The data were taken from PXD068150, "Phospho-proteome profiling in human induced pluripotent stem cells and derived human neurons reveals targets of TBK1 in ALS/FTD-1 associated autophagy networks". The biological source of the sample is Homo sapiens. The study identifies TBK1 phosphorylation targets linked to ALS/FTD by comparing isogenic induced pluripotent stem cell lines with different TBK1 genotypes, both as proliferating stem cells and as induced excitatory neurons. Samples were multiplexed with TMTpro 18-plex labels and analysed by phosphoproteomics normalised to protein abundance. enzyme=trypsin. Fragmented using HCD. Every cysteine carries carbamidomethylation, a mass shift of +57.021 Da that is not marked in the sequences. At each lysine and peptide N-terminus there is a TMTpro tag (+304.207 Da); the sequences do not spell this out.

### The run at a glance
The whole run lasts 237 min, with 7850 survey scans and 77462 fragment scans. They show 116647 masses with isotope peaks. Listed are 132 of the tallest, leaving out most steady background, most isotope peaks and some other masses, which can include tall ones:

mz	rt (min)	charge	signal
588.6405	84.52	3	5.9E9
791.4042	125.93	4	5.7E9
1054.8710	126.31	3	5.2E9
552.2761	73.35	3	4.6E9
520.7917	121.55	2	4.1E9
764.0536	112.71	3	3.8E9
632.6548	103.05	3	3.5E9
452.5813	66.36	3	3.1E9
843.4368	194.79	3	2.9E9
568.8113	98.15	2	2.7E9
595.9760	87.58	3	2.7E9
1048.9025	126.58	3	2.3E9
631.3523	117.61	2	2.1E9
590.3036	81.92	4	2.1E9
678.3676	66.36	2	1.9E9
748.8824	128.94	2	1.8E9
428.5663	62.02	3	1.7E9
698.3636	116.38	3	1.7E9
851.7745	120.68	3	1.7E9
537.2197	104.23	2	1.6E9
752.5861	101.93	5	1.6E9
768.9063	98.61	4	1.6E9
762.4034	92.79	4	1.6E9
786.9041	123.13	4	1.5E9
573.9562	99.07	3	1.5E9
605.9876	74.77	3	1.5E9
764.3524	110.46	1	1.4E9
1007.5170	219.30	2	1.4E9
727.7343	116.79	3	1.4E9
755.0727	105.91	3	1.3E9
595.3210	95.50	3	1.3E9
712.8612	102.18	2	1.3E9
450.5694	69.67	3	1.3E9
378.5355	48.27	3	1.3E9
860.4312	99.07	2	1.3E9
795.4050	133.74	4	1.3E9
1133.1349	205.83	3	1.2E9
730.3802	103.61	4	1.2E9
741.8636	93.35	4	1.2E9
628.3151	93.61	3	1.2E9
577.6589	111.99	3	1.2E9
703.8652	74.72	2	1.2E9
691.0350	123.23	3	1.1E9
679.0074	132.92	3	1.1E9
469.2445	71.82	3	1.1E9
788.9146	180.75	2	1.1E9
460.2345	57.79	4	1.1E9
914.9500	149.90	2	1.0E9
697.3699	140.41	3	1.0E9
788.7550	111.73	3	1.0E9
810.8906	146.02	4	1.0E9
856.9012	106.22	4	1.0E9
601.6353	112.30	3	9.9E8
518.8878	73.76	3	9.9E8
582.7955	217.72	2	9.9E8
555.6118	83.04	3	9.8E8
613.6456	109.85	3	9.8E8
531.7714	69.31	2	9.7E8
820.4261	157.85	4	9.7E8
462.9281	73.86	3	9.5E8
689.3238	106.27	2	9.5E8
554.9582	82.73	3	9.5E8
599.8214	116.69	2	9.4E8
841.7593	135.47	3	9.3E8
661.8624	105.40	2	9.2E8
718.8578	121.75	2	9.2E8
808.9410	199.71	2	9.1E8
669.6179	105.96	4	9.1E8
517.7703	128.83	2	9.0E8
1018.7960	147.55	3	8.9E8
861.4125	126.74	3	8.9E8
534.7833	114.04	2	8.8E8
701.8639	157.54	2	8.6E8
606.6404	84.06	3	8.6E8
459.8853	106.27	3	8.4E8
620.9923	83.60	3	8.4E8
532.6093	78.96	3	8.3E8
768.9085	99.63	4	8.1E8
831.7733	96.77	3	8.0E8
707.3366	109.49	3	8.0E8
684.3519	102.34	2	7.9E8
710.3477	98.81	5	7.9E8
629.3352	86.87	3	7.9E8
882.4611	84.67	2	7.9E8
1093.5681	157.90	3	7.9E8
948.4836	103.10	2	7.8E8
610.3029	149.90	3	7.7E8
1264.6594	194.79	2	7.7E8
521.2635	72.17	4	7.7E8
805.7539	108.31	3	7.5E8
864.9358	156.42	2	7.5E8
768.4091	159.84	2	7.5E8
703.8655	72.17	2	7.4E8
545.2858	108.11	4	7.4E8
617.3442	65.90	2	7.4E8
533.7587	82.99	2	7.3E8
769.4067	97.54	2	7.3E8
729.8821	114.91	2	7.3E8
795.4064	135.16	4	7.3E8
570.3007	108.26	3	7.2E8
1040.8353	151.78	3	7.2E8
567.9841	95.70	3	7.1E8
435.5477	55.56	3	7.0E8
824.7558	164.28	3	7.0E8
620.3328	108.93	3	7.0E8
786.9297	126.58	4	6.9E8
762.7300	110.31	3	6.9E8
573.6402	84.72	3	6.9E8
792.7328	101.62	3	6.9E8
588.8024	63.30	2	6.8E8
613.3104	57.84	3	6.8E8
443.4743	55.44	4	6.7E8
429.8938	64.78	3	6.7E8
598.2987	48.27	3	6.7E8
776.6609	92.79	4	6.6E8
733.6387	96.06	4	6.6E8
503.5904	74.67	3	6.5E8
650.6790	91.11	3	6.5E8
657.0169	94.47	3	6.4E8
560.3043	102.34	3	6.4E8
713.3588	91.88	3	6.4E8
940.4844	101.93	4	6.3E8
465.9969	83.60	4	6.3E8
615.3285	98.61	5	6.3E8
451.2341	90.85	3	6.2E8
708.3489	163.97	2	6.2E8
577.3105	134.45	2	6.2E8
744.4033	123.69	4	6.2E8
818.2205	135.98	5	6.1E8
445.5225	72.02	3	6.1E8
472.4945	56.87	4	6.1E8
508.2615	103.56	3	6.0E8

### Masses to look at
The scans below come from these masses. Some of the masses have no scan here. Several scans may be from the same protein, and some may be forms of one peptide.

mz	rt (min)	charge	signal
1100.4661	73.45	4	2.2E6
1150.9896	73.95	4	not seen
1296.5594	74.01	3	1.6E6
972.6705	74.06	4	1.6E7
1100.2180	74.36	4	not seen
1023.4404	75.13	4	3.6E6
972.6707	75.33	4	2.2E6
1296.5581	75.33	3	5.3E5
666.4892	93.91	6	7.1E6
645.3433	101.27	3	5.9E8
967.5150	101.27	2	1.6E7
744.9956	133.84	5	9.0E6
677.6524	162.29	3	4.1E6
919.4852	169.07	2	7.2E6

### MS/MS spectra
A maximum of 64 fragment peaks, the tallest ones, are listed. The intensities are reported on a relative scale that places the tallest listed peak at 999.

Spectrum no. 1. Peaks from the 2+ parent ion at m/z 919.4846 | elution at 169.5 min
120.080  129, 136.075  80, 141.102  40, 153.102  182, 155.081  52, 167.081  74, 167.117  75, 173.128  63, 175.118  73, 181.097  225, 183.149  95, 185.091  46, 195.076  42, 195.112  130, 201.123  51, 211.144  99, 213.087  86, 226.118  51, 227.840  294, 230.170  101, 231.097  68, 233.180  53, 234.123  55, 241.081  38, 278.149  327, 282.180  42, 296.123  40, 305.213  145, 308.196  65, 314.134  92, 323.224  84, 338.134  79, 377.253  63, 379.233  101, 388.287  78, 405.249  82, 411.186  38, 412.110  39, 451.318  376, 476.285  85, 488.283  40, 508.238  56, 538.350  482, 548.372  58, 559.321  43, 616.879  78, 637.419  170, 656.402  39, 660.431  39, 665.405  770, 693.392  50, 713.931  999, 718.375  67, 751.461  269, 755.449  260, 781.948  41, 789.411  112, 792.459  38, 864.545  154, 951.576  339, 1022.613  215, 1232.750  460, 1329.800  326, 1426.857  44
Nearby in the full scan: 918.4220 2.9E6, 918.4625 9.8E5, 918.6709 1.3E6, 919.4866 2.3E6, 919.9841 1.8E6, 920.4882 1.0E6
Best hit: not identified

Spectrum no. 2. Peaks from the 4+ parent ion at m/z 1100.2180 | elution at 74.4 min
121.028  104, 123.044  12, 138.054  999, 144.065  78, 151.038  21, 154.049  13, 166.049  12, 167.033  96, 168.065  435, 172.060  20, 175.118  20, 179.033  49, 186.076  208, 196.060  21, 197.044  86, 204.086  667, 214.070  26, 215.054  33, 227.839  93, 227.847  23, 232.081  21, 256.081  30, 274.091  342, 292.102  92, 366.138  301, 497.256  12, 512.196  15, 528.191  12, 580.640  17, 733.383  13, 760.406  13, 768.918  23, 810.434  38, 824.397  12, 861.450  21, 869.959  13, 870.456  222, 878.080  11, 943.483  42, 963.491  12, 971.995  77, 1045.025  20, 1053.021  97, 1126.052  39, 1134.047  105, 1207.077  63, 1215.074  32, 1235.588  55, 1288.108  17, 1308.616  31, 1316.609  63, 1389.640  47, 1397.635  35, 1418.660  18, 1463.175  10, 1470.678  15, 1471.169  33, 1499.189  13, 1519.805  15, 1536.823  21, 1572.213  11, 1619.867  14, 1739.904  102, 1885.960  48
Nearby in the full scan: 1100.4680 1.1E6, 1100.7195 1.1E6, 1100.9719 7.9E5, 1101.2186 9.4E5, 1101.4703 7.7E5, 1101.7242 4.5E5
Best hit: GNVTQHVQGHR with an N-glycan of about 2861 Da, composition not settled (confidence 0.90)
Marked peaks:
121.028  104 (?), 123.044  12 (?), 138.054  999 (HexNAc fragment), 144.065  78 (HexNAc fragment), 151.038  21 (?), 154.049  13 (?), 166.049  12 (?), 167.033  96 (?), 168.065  435 (HexNAc-2H2O), 172.060  20 (?), 175.118  20 (y(1)), 179.033  49 (?), 186.076  208 (HexNAc-H2O), 196.060  21 (?), 197.044  86 (?), 204.086  667 (HexNAc), 214.070  26 (?), 215.054  33 (?), 227.839  93 (?), 227.847  23 (?), 232.081  21 (?), 256.081  30 (?), 274.091  342 (NeuAc-H2O), 292.102  92 (NeuAc), 366.138  301 (HexHexNAc), 497.256  12 (y(4)), 512.196  15 (?), 528.191  12 (Hex2HexNAc), 580.640  17 (Y1^3), 733.383  13 (y(6)), 760.406  13 (?), 768.918  23 (Y0^2), 810.434  38 (?), 824.397  12 (?), 861.450  21 (y(7)), 869.959  13 (?), 870.456  222 (Y1^2), 878.080  11 (?), 943.483  42 (?), 963.491  12 (?), 971.995  77 (Y2^2), 1045.025  20 (?), 1053.021  97 (Y3^2), 1126.052  39 (?), 1134.047  105 (Y4^2), 1207.077  63 (?), 1215.074  32 (Y5^2), 1235.588  55 (?), 1288.108  17 (?), 1308.616  31 (?), 1316.609  63 (?), 1389.640  47 (?), 1397.635  35 (?), 1418.660  18 (?), 1463.175  10 (?), 1470.678  15 (?), 1471.169  33 (?), 1499.189  13 (?), 1519.805  15 (?), 1536.823  21 (Y0), 1572.213  11 (?), 1619.867  14 (?), 1739.904  102 (Y1), 1885.960  48 (?)

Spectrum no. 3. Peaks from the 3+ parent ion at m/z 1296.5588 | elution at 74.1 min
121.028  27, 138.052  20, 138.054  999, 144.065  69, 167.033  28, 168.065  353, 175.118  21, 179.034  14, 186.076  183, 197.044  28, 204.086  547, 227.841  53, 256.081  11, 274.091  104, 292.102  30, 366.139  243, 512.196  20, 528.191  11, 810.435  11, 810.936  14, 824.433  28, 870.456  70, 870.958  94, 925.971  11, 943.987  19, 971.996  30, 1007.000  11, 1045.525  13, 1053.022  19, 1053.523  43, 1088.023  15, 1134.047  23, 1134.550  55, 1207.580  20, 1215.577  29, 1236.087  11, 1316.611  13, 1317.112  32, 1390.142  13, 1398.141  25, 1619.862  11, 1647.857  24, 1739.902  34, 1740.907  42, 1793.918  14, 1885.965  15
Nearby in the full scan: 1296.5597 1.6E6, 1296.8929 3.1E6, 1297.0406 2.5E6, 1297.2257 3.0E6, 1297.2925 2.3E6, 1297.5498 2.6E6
Best hit: no peptide assigned

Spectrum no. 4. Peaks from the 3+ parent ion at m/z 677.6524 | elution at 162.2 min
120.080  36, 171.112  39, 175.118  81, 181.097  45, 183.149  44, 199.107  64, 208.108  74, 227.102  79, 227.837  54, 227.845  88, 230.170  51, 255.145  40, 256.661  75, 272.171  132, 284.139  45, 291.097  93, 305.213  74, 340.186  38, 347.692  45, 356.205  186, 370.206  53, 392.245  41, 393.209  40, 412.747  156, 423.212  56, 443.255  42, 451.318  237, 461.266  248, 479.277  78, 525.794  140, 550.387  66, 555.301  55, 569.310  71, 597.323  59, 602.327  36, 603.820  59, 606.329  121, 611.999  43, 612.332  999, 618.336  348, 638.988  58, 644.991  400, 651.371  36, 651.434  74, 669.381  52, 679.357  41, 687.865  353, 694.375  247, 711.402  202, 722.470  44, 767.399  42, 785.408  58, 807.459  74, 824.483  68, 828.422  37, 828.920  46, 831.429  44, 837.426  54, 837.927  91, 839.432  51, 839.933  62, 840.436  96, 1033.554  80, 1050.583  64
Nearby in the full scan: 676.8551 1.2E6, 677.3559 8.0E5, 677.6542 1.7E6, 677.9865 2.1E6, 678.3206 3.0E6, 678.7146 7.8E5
Best hit: SS[Phospho]PAS[Phospho]SPELPWRPR (confidence 0.65) or SS[Phospho]PASS[Phospho]PELPWRPR (confidence 0.30)
Same sequence; the site is what is uncertain.
Marked peaks (top candidate):
120.080  36 (?), 171.112  39 (?), 175.118  81 (y(1)), 181.097  45 (?), 183.149  44 (?), 199.107  64 (int. PE-CO), 208.108  74 (?), 227.102  79 (int. PE), 227.837  54 (?), 227.845  88 (?), 230.170  51 (?), 255.145  40 (y(2)-NH3), 256.661  75 (?), 272.171  132 (y(2)), 284.139  45 (int. PW), 291.097  93 (?), 305.213  74 (intact tag), 340.186  38 (int. PEL), 347.692  45 (y(5)-NH3^2), 356.205  186 (y(5)^2), 370.206  53 (?), 392.245  41 (b(1)), 393.209  40 (?), 412.747  156 (y(6)^2), 423.212  56 (?), 443.255  42 (?), 451.318  237 (?), 461.266  248 (b(2)-H3PO4), 479.277  78 (?), 525.794  140 (y(8)^2), 550.387  66 (?), 555.301  55 (?), 569.310  71 (y(9)^2), 597.323  59 (y(4)-NH3), 602.327  36 (?), 603.820  59 (y(10)-H3PO4^2), 606.329  121 (?), 611.999  43 (?), 612.332  999 (?), 618.336  348 (?), 638.988  58 (?), 644.991  400 (precursor-H3PO4^3), 651.371  36 (?), 651.434  74 (?), 669.381  52 (?), 679.357  41 (?), 687.865  353 (y(12)-H3PO4^2), 694.375  247 (y(5)-NH3), 711.402  202 (y(5)), 722.470  44 (?), 767.399  42 (?), 785.408  58 (?), 807.459  74 (y(6)-NH3), 824.483  68 (y(6)), 828.422  37 (?), 828.920  46 (?), 831.429  44 (?), 837.426  54 (?), 837.927  91 (?), 839.432  51 (?), 839.933  62 (?), 840.436  96 (?), 1033.554  80 (y(8)-NH3), 1050.583  64 (y(8))

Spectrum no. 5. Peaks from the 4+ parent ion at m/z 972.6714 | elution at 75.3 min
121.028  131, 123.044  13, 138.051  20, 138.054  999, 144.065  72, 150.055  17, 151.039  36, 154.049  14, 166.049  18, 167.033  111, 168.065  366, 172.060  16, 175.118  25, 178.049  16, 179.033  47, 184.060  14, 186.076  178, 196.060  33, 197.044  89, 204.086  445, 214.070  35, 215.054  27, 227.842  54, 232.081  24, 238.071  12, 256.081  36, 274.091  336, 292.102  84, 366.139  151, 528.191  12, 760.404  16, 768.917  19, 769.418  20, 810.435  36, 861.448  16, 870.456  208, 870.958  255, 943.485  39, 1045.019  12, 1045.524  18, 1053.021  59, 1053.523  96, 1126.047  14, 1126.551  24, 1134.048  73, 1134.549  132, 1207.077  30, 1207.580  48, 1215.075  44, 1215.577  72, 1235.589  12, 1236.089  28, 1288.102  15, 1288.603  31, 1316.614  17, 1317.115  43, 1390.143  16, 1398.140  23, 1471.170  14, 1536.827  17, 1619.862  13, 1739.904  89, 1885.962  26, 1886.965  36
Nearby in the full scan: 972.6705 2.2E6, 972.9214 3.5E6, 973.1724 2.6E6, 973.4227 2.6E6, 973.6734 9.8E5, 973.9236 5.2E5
Best hit: GN[Glycan:HexNAc4Hex5Fuc1NeuAc2]VTQHVQGHR (confidence 0.90)
Marked peaks:
121.028  131 (?), 123.044  13 (?), 138.051  20 (?), 138.054  999 (HexNAc fragment), 144.065  72 (HexNAc fragment), 150.055  17 (?), 151.039  36 (?), 154.049  14 (?), 166.049  18 (?), 167.033  111 (?), 168.065  366 (HexNAc-2H2O), 172.060  16 (?), 175.118  25 (y(1)), 178.049  16 (?), 179.033  47 (?), 184.060  14 (?), 186.076  178 (HexNAc-H2O), 196.060  33 (?), 197.044  89 (?), 204.086  445 (HexNAc), 214.070  35 (?), 215.054  27 (?), 227.842  54 (?), 232.081  24 (?), 238.071  12 (?), 256.081  36 (?), 274.091  336 (NeuAc-H2O), 292.102  84 (NeuAc), 366.139  151 (HexHexNAc), 528.191  12 (Hex2HexNAc), 760.404  16 (?), 768.917  19 (Y0^2), 769.418  20 (Y0^2 iso1), 810.435  36 (?), 861.448  16 (y(7)), 870.456  208 (Y1^2), 870.958  255 (Y1^2 iso1), 943.485  39 (Y1+Fuc^2), 1045.019  12 (Y2+Fuc^2), 1045.524  18 (Y2+Fuc^2 iso1), 1053.021  59 (Y3^2), 1053.523  96 (Y3^2 iso1), 1126.047  14 (?), 1126.551  24 (?), 1134.048  73 (Y4^2), 1134.549  132 (Y4^2 iso1), 1207.077  30 (?), 1207.580  48 (?), 1215.075  44 (Y5^2), 1215.577  72 (Y5^2 iso1), 1235.589  12 (?), 1236.089  28 (?), 1288.102  15 (?), 1288.603  31 (?), 1316.614  17 (?), 1317.115  43 (?), 1390.143  16 (?), 1398.140  23 (?), 1471.170  14 (?), 1536.827  17 (Y0), 1619.862  13 (?), 1739.904  89 (Y1), 1885.962  26 (Y1+Fuc), 1886.965  36 (Y1+Fuc iso1)

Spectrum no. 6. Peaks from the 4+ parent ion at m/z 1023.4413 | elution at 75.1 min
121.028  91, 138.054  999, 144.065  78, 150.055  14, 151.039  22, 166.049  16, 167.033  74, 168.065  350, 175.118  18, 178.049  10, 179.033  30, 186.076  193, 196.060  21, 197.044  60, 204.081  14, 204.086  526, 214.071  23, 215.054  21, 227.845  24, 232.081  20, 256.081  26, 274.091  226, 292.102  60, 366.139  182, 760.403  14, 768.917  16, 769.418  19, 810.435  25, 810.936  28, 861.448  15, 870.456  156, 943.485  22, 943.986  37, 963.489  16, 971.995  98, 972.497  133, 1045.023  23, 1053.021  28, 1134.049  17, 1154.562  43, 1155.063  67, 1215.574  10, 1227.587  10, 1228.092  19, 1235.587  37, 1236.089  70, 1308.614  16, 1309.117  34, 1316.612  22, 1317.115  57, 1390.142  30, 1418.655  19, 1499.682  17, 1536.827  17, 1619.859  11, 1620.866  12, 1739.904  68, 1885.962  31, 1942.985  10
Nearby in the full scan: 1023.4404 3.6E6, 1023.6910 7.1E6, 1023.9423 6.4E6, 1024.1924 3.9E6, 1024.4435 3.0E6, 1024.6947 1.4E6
Best hit: GN[Glycan:HexNAc5Hex5Fuc1NeuAc2]VTQHVQGHR (confidence 0.90)
Marked peaks:
121.028  91 (?), 138.054  999 (HexNAc fragment), 144.065  78 (HexNAc fragment), 150.055  14 (?), 151.039  22 (?), 166.049  16 (?), 167.033  74 (?), 168.065  350 (HexNAc-2H2O), 175.118  18 (y(1)), 178.049  10 (?), 179.033  30 (?), 186.076  193 (HexNAc-H2O), 196.060  21 (?), 197.044  60 (?), 204.081  14 (?), 204.086  526 (HexNAc), 214.071  23 (?), 215.054  21 (?), 227.845  24 (?), 232.081  20 (?), 256.081  26 (?), 274.091  226 (NeuAc-H2O), 292.102  60 (NeuAc), 366.139  182 (HexHexNAc), 760.403  14 (?), 768.917  16 (Y0^2), 769.418  19 (Y0^2 iso1), 810.435  25 (?), 810.936  28 (?), 861.448  15 (y(7)), 870.456  156 (Y1^2), 943.485  22 (Y1+Fuc^2), 943.986  37 (Y1+Fuc^2 iso1), 963.489  16 (?), 971.995  98 (Y2^2), 972.497  133 (Y2^2 iso1), 1045.023  23 (Y2+Fuc^2), 1053.021  28 (Y3^2), 1134.049  17 (Y4^2), 1154.562  43 (?), 1155.063  67 (?), 1215.574  10 (?), 1227.587  10 (?), 1228.092  19 (?), 1235.587  37 (?), 1236.089  70 (?), 1308.614  16 (?), 1309.117  34 (?), 1316.612  22 (?), 1317.115  57 (?), 1390.142  30 (?), 1418.655  19 (?), 1499.682  17 (?), 1536.827  17 (Y0), 1619.859  11 (?), 1620.866  12 (?), 1739.904  68 (Y1), 1885.962  31 (Y1+Fuc), 1942.985  10 (Y2)

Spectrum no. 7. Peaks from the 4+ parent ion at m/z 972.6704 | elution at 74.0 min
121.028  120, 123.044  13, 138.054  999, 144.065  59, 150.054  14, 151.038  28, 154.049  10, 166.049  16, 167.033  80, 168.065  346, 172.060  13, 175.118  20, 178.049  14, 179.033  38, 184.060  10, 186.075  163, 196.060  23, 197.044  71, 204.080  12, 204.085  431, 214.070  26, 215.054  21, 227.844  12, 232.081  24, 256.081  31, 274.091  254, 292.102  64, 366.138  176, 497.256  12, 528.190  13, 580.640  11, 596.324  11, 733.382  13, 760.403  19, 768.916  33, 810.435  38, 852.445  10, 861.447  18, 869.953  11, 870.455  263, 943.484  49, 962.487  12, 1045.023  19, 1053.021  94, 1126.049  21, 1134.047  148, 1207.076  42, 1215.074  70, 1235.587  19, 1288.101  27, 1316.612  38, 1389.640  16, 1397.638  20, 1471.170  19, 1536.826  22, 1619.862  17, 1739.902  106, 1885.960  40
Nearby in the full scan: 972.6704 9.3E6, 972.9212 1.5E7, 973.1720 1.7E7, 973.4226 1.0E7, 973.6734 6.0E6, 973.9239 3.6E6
Best hit: GN[Glycan:HexNAc4Hex5Fuc1NeuAc2]VTQHVQGHR (confidence 0.90)
Marked peaks:
121.028  120 (?), 123.044  13 (?), 138.054  999 (HexNAc fragment), 144.065  59 (HexNAc fragment), 150.054  14 (?), 151.038  28 (?), 154.049  10 (?), 166.049  16 (?), 167.033  80 (?), 168.065  346 (HexNAc-2H2O), 172.060  13 (?), 175.118  20 (y(1)), 178.049  14 (?), 179.033  38 (?), 184.060  10 (?), 186.075  163 (HexNAc-H2O), 196.060  23 (?), 197.044  71 (?), 204.080  12 (?), 204.085  431 (HexNAc), 214.070  26 (?), 215.054  21 (?), 227.844  12 (?), 232.081  24 (?), 256.081  31 (?), 274.091  254 (NeuAc-H2O), 292.102  64 (NeuAc), 366.138  176 (HexHexNAc), 497.256  12 (y(4)), 528.190  13 (Hex2HexNAc), 580.640  11 (Y1^3), 596.324  11 (y(5)), 733.382  13 (y(6)), 760.403  19 (?), 768.916  33 (Y0^2), 810.435  38 (?), 852.445  10 (?), 861.447  18 (y(7)), 869.953  11 (?), 870.455  263 (Y1^2), 943.484  49 (Y1+Fuc^2), 962.487  12 (y(8)), 1045.023  19 (Y2+Fuc^2), 1053.021  94 (Y3^2), 1126.049  21 (?), 1134.047  148 (Y4^2), 1207.076  42 (?), 1215.074  70 (Y5^2), 1235.587  19 (?), 1288.101  27 (?), 1316.612  38 (?), 1389.640  16 (?), 1397.638  20 (?), 1471.170  19 (?), 1536.826  22 (Y0), 1619.862  17 (?), 1739.902  106 (Y1), 1885.960  40 (Y1+Fuc)

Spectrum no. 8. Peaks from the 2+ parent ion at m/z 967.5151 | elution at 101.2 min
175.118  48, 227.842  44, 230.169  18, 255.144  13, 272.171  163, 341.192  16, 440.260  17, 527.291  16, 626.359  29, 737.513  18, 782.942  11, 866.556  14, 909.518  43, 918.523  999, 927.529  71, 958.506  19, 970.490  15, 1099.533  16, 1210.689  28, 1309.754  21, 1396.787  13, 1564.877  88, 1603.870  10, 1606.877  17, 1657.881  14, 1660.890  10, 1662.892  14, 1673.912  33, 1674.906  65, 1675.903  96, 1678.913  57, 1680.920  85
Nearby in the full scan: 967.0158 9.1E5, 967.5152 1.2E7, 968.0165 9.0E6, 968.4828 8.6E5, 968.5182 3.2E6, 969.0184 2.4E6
Best hit: KEQSEVSVS[Phospho]PR (confidence 0.99)
Marked peaks:
175.118  48 (y(1)), 227.842  44 (?), 230.169  18 (?), 255.144  13 (y(2)-NH3), 272.171  163 (y(2)), 341.192  16 (y(3)-H3PO4), 440.260  17 (y(4)-H3PO4), 527.291  16 (y(5)-H3PO4), 626.359  29 (y(6)-H3PO4), 737.513  18 (b(1)), 782.942  11 (b(9)-H3PO4^2), 866.556  14 (b(2)), 909.518  43 (?), 918.523  999 (precursor-H3PO4^2), 927.529  71 (?), 958.506  19 (precursor-H2O^2), 970.490  15 (y(9)-H3PO4), 1099.533  16 (y(10)-H3PO4), 1210.689  28 (b(5)), 1309.754  21 (b(6)), 1396.787  13 (b(7)), 1564.877  88 (b(9)-H3PO4), 1603.870  10 (?), 1606.877  17 (?), 1657.881  14 (?), 1660.890  10 (?), 1662.892  14 (?), 1673.912  33 (?), 1674.906  65 (?), 1675.903  96 (?), 1678.913  57 (?), 1680.920  85 (?)

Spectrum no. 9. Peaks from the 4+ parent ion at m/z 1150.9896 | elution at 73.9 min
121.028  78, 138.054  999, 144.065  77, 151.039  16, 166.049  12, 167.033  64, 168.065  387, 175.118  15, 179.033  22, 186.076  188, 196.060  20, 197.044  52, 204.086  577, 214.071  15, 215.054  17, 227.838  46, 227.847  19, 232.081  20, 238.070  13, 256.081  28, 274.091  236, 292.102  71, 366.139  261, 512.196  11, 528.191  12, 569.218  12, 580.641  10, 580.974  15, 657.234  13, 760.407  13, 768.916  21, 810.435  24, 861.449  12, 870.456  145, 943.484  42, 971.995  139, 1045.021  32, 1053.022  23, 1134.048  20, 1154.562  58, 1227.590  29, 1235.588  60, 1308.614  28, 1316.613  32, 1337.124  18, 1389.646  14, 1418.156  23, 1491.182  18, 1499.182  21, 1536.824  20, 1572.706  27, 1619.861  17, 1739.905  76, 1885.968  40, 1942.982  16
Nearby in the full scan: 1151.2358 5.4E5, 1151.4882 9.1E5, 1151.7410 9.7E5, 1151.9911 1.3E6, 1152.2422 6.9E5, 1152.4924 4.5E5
Best hit: GNVTQHVQGHR carrying about 3064 Da of N-glycan of unsettled composition (confidence 0.90)
Marked peaks:
121.028  78 (?), 138.054  999 (HexNAc fragment), 144.065  77 (HexNAc fragment), 151.039  16 (?), 166.049  12 (?), 167.033  64 (?), 168.065  387 (HexNAc-2H2O), 175.118  15 (y(1)), 179.033  22 (?), 186.076  188 (HexNAc-H2O), 196.060  20 (?), 197.044  52 (?), 204.086  577 (HexNAc), 214.071  15 (?), 215.054  17 (?), 227.838  46 (?), 227.847  19 (?), 232.081  20 (?), 238.070  13 (?), 256.081  28 (?), 274.091  236 (NeuAc-H2O), 292.102  71 (NeuAc), 366.139  261 (HexHexNAc), 512.196  11 (?), 528.191  12 (Hex2HexNAc), 569.218  12 (?), 580.641  10 (Y1^3), 580.974  15 (Y1^3 iso1), 657.234  13 (HexHexNAcNeuAc), 760.407  13 (?), 768.916  21 (Y0^2), 810.435  24 (?), 861.449  12 (y(7)), 870.456  145 (Y1^2), 943.484  42 (?), 971.995  139 (Y2^2), 1045.021  32 (?), 1053.022  23 (Y3^2), 1134.048  20 (Y4^2), 1154.562  58 (?), 1227.590  29 (?), 1235.588  60 (?), 1308.614  28 (?), 1316.613  32 (?), 1337.124  18 (?), 1389.646  14 (?), 1418.156  23 (?), 1491.182  18 (?), 1499.182  21 (?), 1536.824  20 (Y0), 1572.706  27 (?), 1619.861  17 (?), 1739.905  76 (Y1), 1885.968  40 (?), 1942.982  16 (Y2)

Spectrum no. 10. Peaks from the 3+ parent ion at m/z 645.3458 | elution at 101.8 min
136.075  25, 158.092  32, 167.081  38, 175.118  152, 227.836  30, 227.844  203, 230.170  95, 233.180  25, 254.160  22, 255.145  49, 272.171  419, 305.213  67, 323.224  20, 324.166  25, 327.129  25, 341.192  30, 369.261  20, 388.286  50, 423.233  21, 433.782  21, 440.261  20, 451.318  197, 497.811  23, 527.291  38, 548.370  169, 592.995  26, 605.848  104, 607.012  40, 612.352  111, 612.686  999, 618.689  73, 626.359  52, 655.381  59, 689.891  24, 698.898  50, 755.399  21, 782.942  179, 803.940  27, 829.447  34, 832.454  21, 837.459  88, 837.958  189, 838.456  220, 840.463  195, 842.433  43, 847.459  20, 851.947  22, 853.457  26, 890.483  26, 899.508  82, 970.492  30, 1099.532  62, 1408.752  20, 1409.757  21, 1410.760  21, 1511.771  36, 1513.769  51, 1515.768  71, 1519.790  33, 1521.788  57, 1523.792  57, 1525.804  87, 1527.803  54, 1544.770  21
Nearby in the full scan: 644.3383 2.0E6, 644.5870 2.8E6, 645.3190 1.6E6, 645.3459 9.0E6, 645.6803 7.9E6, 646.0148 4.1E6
Best hit: KEQSEVSVS[Phospho]PR (confidence 0.99)
Marked peaks:
136.075  25 (?), 158.092  32 (y(1)-NH3), 167.081  38 (?), 175.118  152 (y(1)), 227.836  30 (?), 227.844  203 (?), 230.170  95 (?), 233.180  25 (?), 254.160  22 (y(2)-H2O), 255.145  49 (y(2)-NH3), 272.171  419 (y(2)), 305.213  67 (intact tag), 323.224  20 (?), 324.166  25 (?), 327.129  25 (?), 341.192  30 (y(3)-H3PO4), 369.261  20 (b(1)^2), 388.286  50 (?), 423.233  21 (?), 433.782  21 (b(2)^2), 440.261  20 (y(4)-H3PO4), 451.318  197 (?), 497.811  23 (b(3)^2), 527.291  38 (y(5)-H3PO4), 548.370  169 (?), 592.995  26 (?), 605.848  104 (b(5)^2), 607.012  40 (?), 612.352  111 (?), 612.686  999 (precursor-H3PO4^3), 618.689  73 (?), 626.359  52 (y(6)-H3PO4), 655.381  59 (b(6)^2), 689.891  24 (b(7)-H2O^2), 698.898  50 (b(7)^2), 755.399  21 (y(7)-H3PO4), 782.942  179 (b(9)-H3PO4^2), 803.940  27 (?), 829.447  34 (?), 832.454  21 (?), 837.459  88 (?), 837.958  189 (?), 838.456  220 (?), 840.463  195 (?), 842.433  43 (y(8)-H3PO4), 847.459  20 (?), 851.947  22 (?), 853.457  26 (?), 890.483  26 (?), 899.508  82 (?), 970.492  30 (y(9)-H3PO4), 1099.532  62 (y(10)-H3PO4), 1408.752  20 (?), 1409.757  21 (?), 1410.760  21 (?), 1511.771  36 (?), 1513.769  51 (?), 1515.768  71 (?), 1519.790  33 (?), 1521.788  57 (?), 1523.792  57 (?), 1525.804  87 (?), 1527.803  54 (?), 1544.770  21 (?)

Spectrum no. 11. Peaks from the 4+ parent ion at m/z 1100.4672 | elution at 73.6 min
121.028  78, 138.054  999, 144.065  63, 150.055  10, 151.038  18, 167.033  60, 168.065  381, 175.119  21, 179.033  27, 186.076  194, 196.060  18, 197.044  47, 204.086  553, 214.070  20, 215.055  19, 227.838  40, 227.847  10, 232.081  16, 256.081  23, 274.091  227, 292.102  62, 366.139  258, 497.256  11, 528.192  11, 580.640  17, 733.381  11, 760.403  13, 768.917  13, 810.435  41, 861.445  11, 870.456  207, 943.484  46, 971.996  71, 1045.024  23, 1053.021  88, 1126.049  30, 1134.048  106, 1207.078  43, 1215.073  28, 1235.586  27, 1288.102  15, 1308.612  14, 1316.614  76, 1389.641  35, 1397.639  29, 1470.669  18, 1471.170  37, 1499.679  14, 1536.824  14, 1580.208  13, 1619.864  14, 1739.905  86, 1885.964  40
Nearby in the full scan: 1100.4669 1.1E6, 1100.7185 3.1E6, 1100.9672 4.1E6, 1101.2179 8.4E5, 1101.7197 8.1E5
Best hit: GNVTQHVQGHR plus an N-glycan near 2862 Da; its composition is open (confidence 0.90)
Marked peaks:
121.028  78 (?), 138.054  999 (HexNAc fragment), 144.065  63 (HexNAc fragment), 150.055  10 (?), 151.038  18 (?), 167.033  60 (?), 168.065  381 (HexNAc-2H2O), 175.119  21 (y(1)), 179.033  27 (?), 186.076  194 (HexNAc-H2O), 196.060  18 (?), 197.044  47 (?), 204.086  553 (HexNAc), 214.070  20 (?), 215.055  19 (?), 227.838  40 (?), 227.847  10 (?), 232.081  16 (?), 256.081  23 (?), 274.091  227 (NeuAc-H2O), 292.102  62 (NeuAc), 366.139  258 (HexHexNAc), 497.256  11 (y(4)), 528.192  11 (Hex2HexNAc), 580.640  17 (Y1^3), 733.381  11 (y(6)), 760.403  13 (?), 768.917  13 (Y0^2), 810.435  41 (?), 861.445  11 (y(7)), 870.456  207 (Y1^2), 943.484  46 (Y1+Fuc^2), 971.996  71 (Y2^2), 1045.024  23 (Y2+Fuc^2), 1053.021  88 (Y3^2), 1126.049  30 (?), 1134.048  106 (Y4^2), 1207.078  43 (?), 1215.073  28 (Y5^2), 1235.586  27 (?), 1288.102  15 (?), 1308.612  14 (?), 1316.614  76 (?), 1389.641  35 (?), 1397.639  29 (?), 1470.669  18 (?), 1471.170  37 (?), 1499.679  14 (?), 1536.824  14 (Y0), 1580.208  13 (?), 1619.864  14 (?), 1739.905  86 (Y1), 1885.964  40 (Y1+Fuc)

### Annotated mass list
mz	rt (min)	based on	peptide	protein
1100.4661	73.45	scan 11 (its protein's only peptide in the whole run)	GNVTQHVQGHR, glycosylated (about 2862 Da of glycan, composition uncertain)	SLC39A14 (rests on one peptide)
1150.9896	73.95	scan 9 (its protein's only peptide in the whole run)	GNVTQHVQGHR plus an N-glycan near 3064 Da; its composition is open	SLC39A14 (rests on one peptide)
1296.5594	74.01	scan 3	no label	-
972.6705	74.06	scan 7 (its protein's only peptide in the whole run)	GN[Glycan:HexNAc4Hex5Fuc1NeuAc2]VTQHVQGHR	SLC39A14 (rests on one peptide)
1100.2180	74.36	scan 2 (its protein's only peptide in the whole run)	GNVTQHVQGHR carrying about 2861 Da of N-glycan of unsettled composition	SLC39A14 (rests on one peptide)
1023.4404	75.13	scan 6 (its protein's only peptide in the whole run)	GN[Glycan:HexNAc5Hex5Fuc1NeuAc2]VTQHVQGHR	SLC39A14 (rests on one peptide)
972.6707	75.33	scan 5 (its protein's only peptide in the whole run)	GN[Glycan:HexNAc4Hex5Fuc1NeuAc2]VTQHVQGHR	SLC39A14 (rests on one peptide)
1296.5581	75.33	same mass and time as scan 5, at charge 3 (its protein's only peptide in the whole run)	GN[Glycan:HexNAc4Hex5Fuc1NeuAc2]VTQHVQGHR	SLC39A14 (rests on one peptide)
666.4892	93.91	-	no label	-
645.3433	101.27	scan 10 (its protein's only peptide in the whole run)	KEQSEVSVS[Phospho]PR	RSRC2 (rests on one peptide)
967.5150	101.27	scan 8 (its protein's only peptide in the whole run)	KEQSEVSVS[Phospho]PR	RSRC2 (rests on one peptide)
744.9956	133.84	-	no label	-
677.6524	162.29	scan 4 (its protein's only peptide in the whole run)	SS[Phospho]PAS[Phospho]SPELPWRPR (site uncertain)	FAM53C (rests on one peptide)
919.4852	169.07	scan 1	no label	-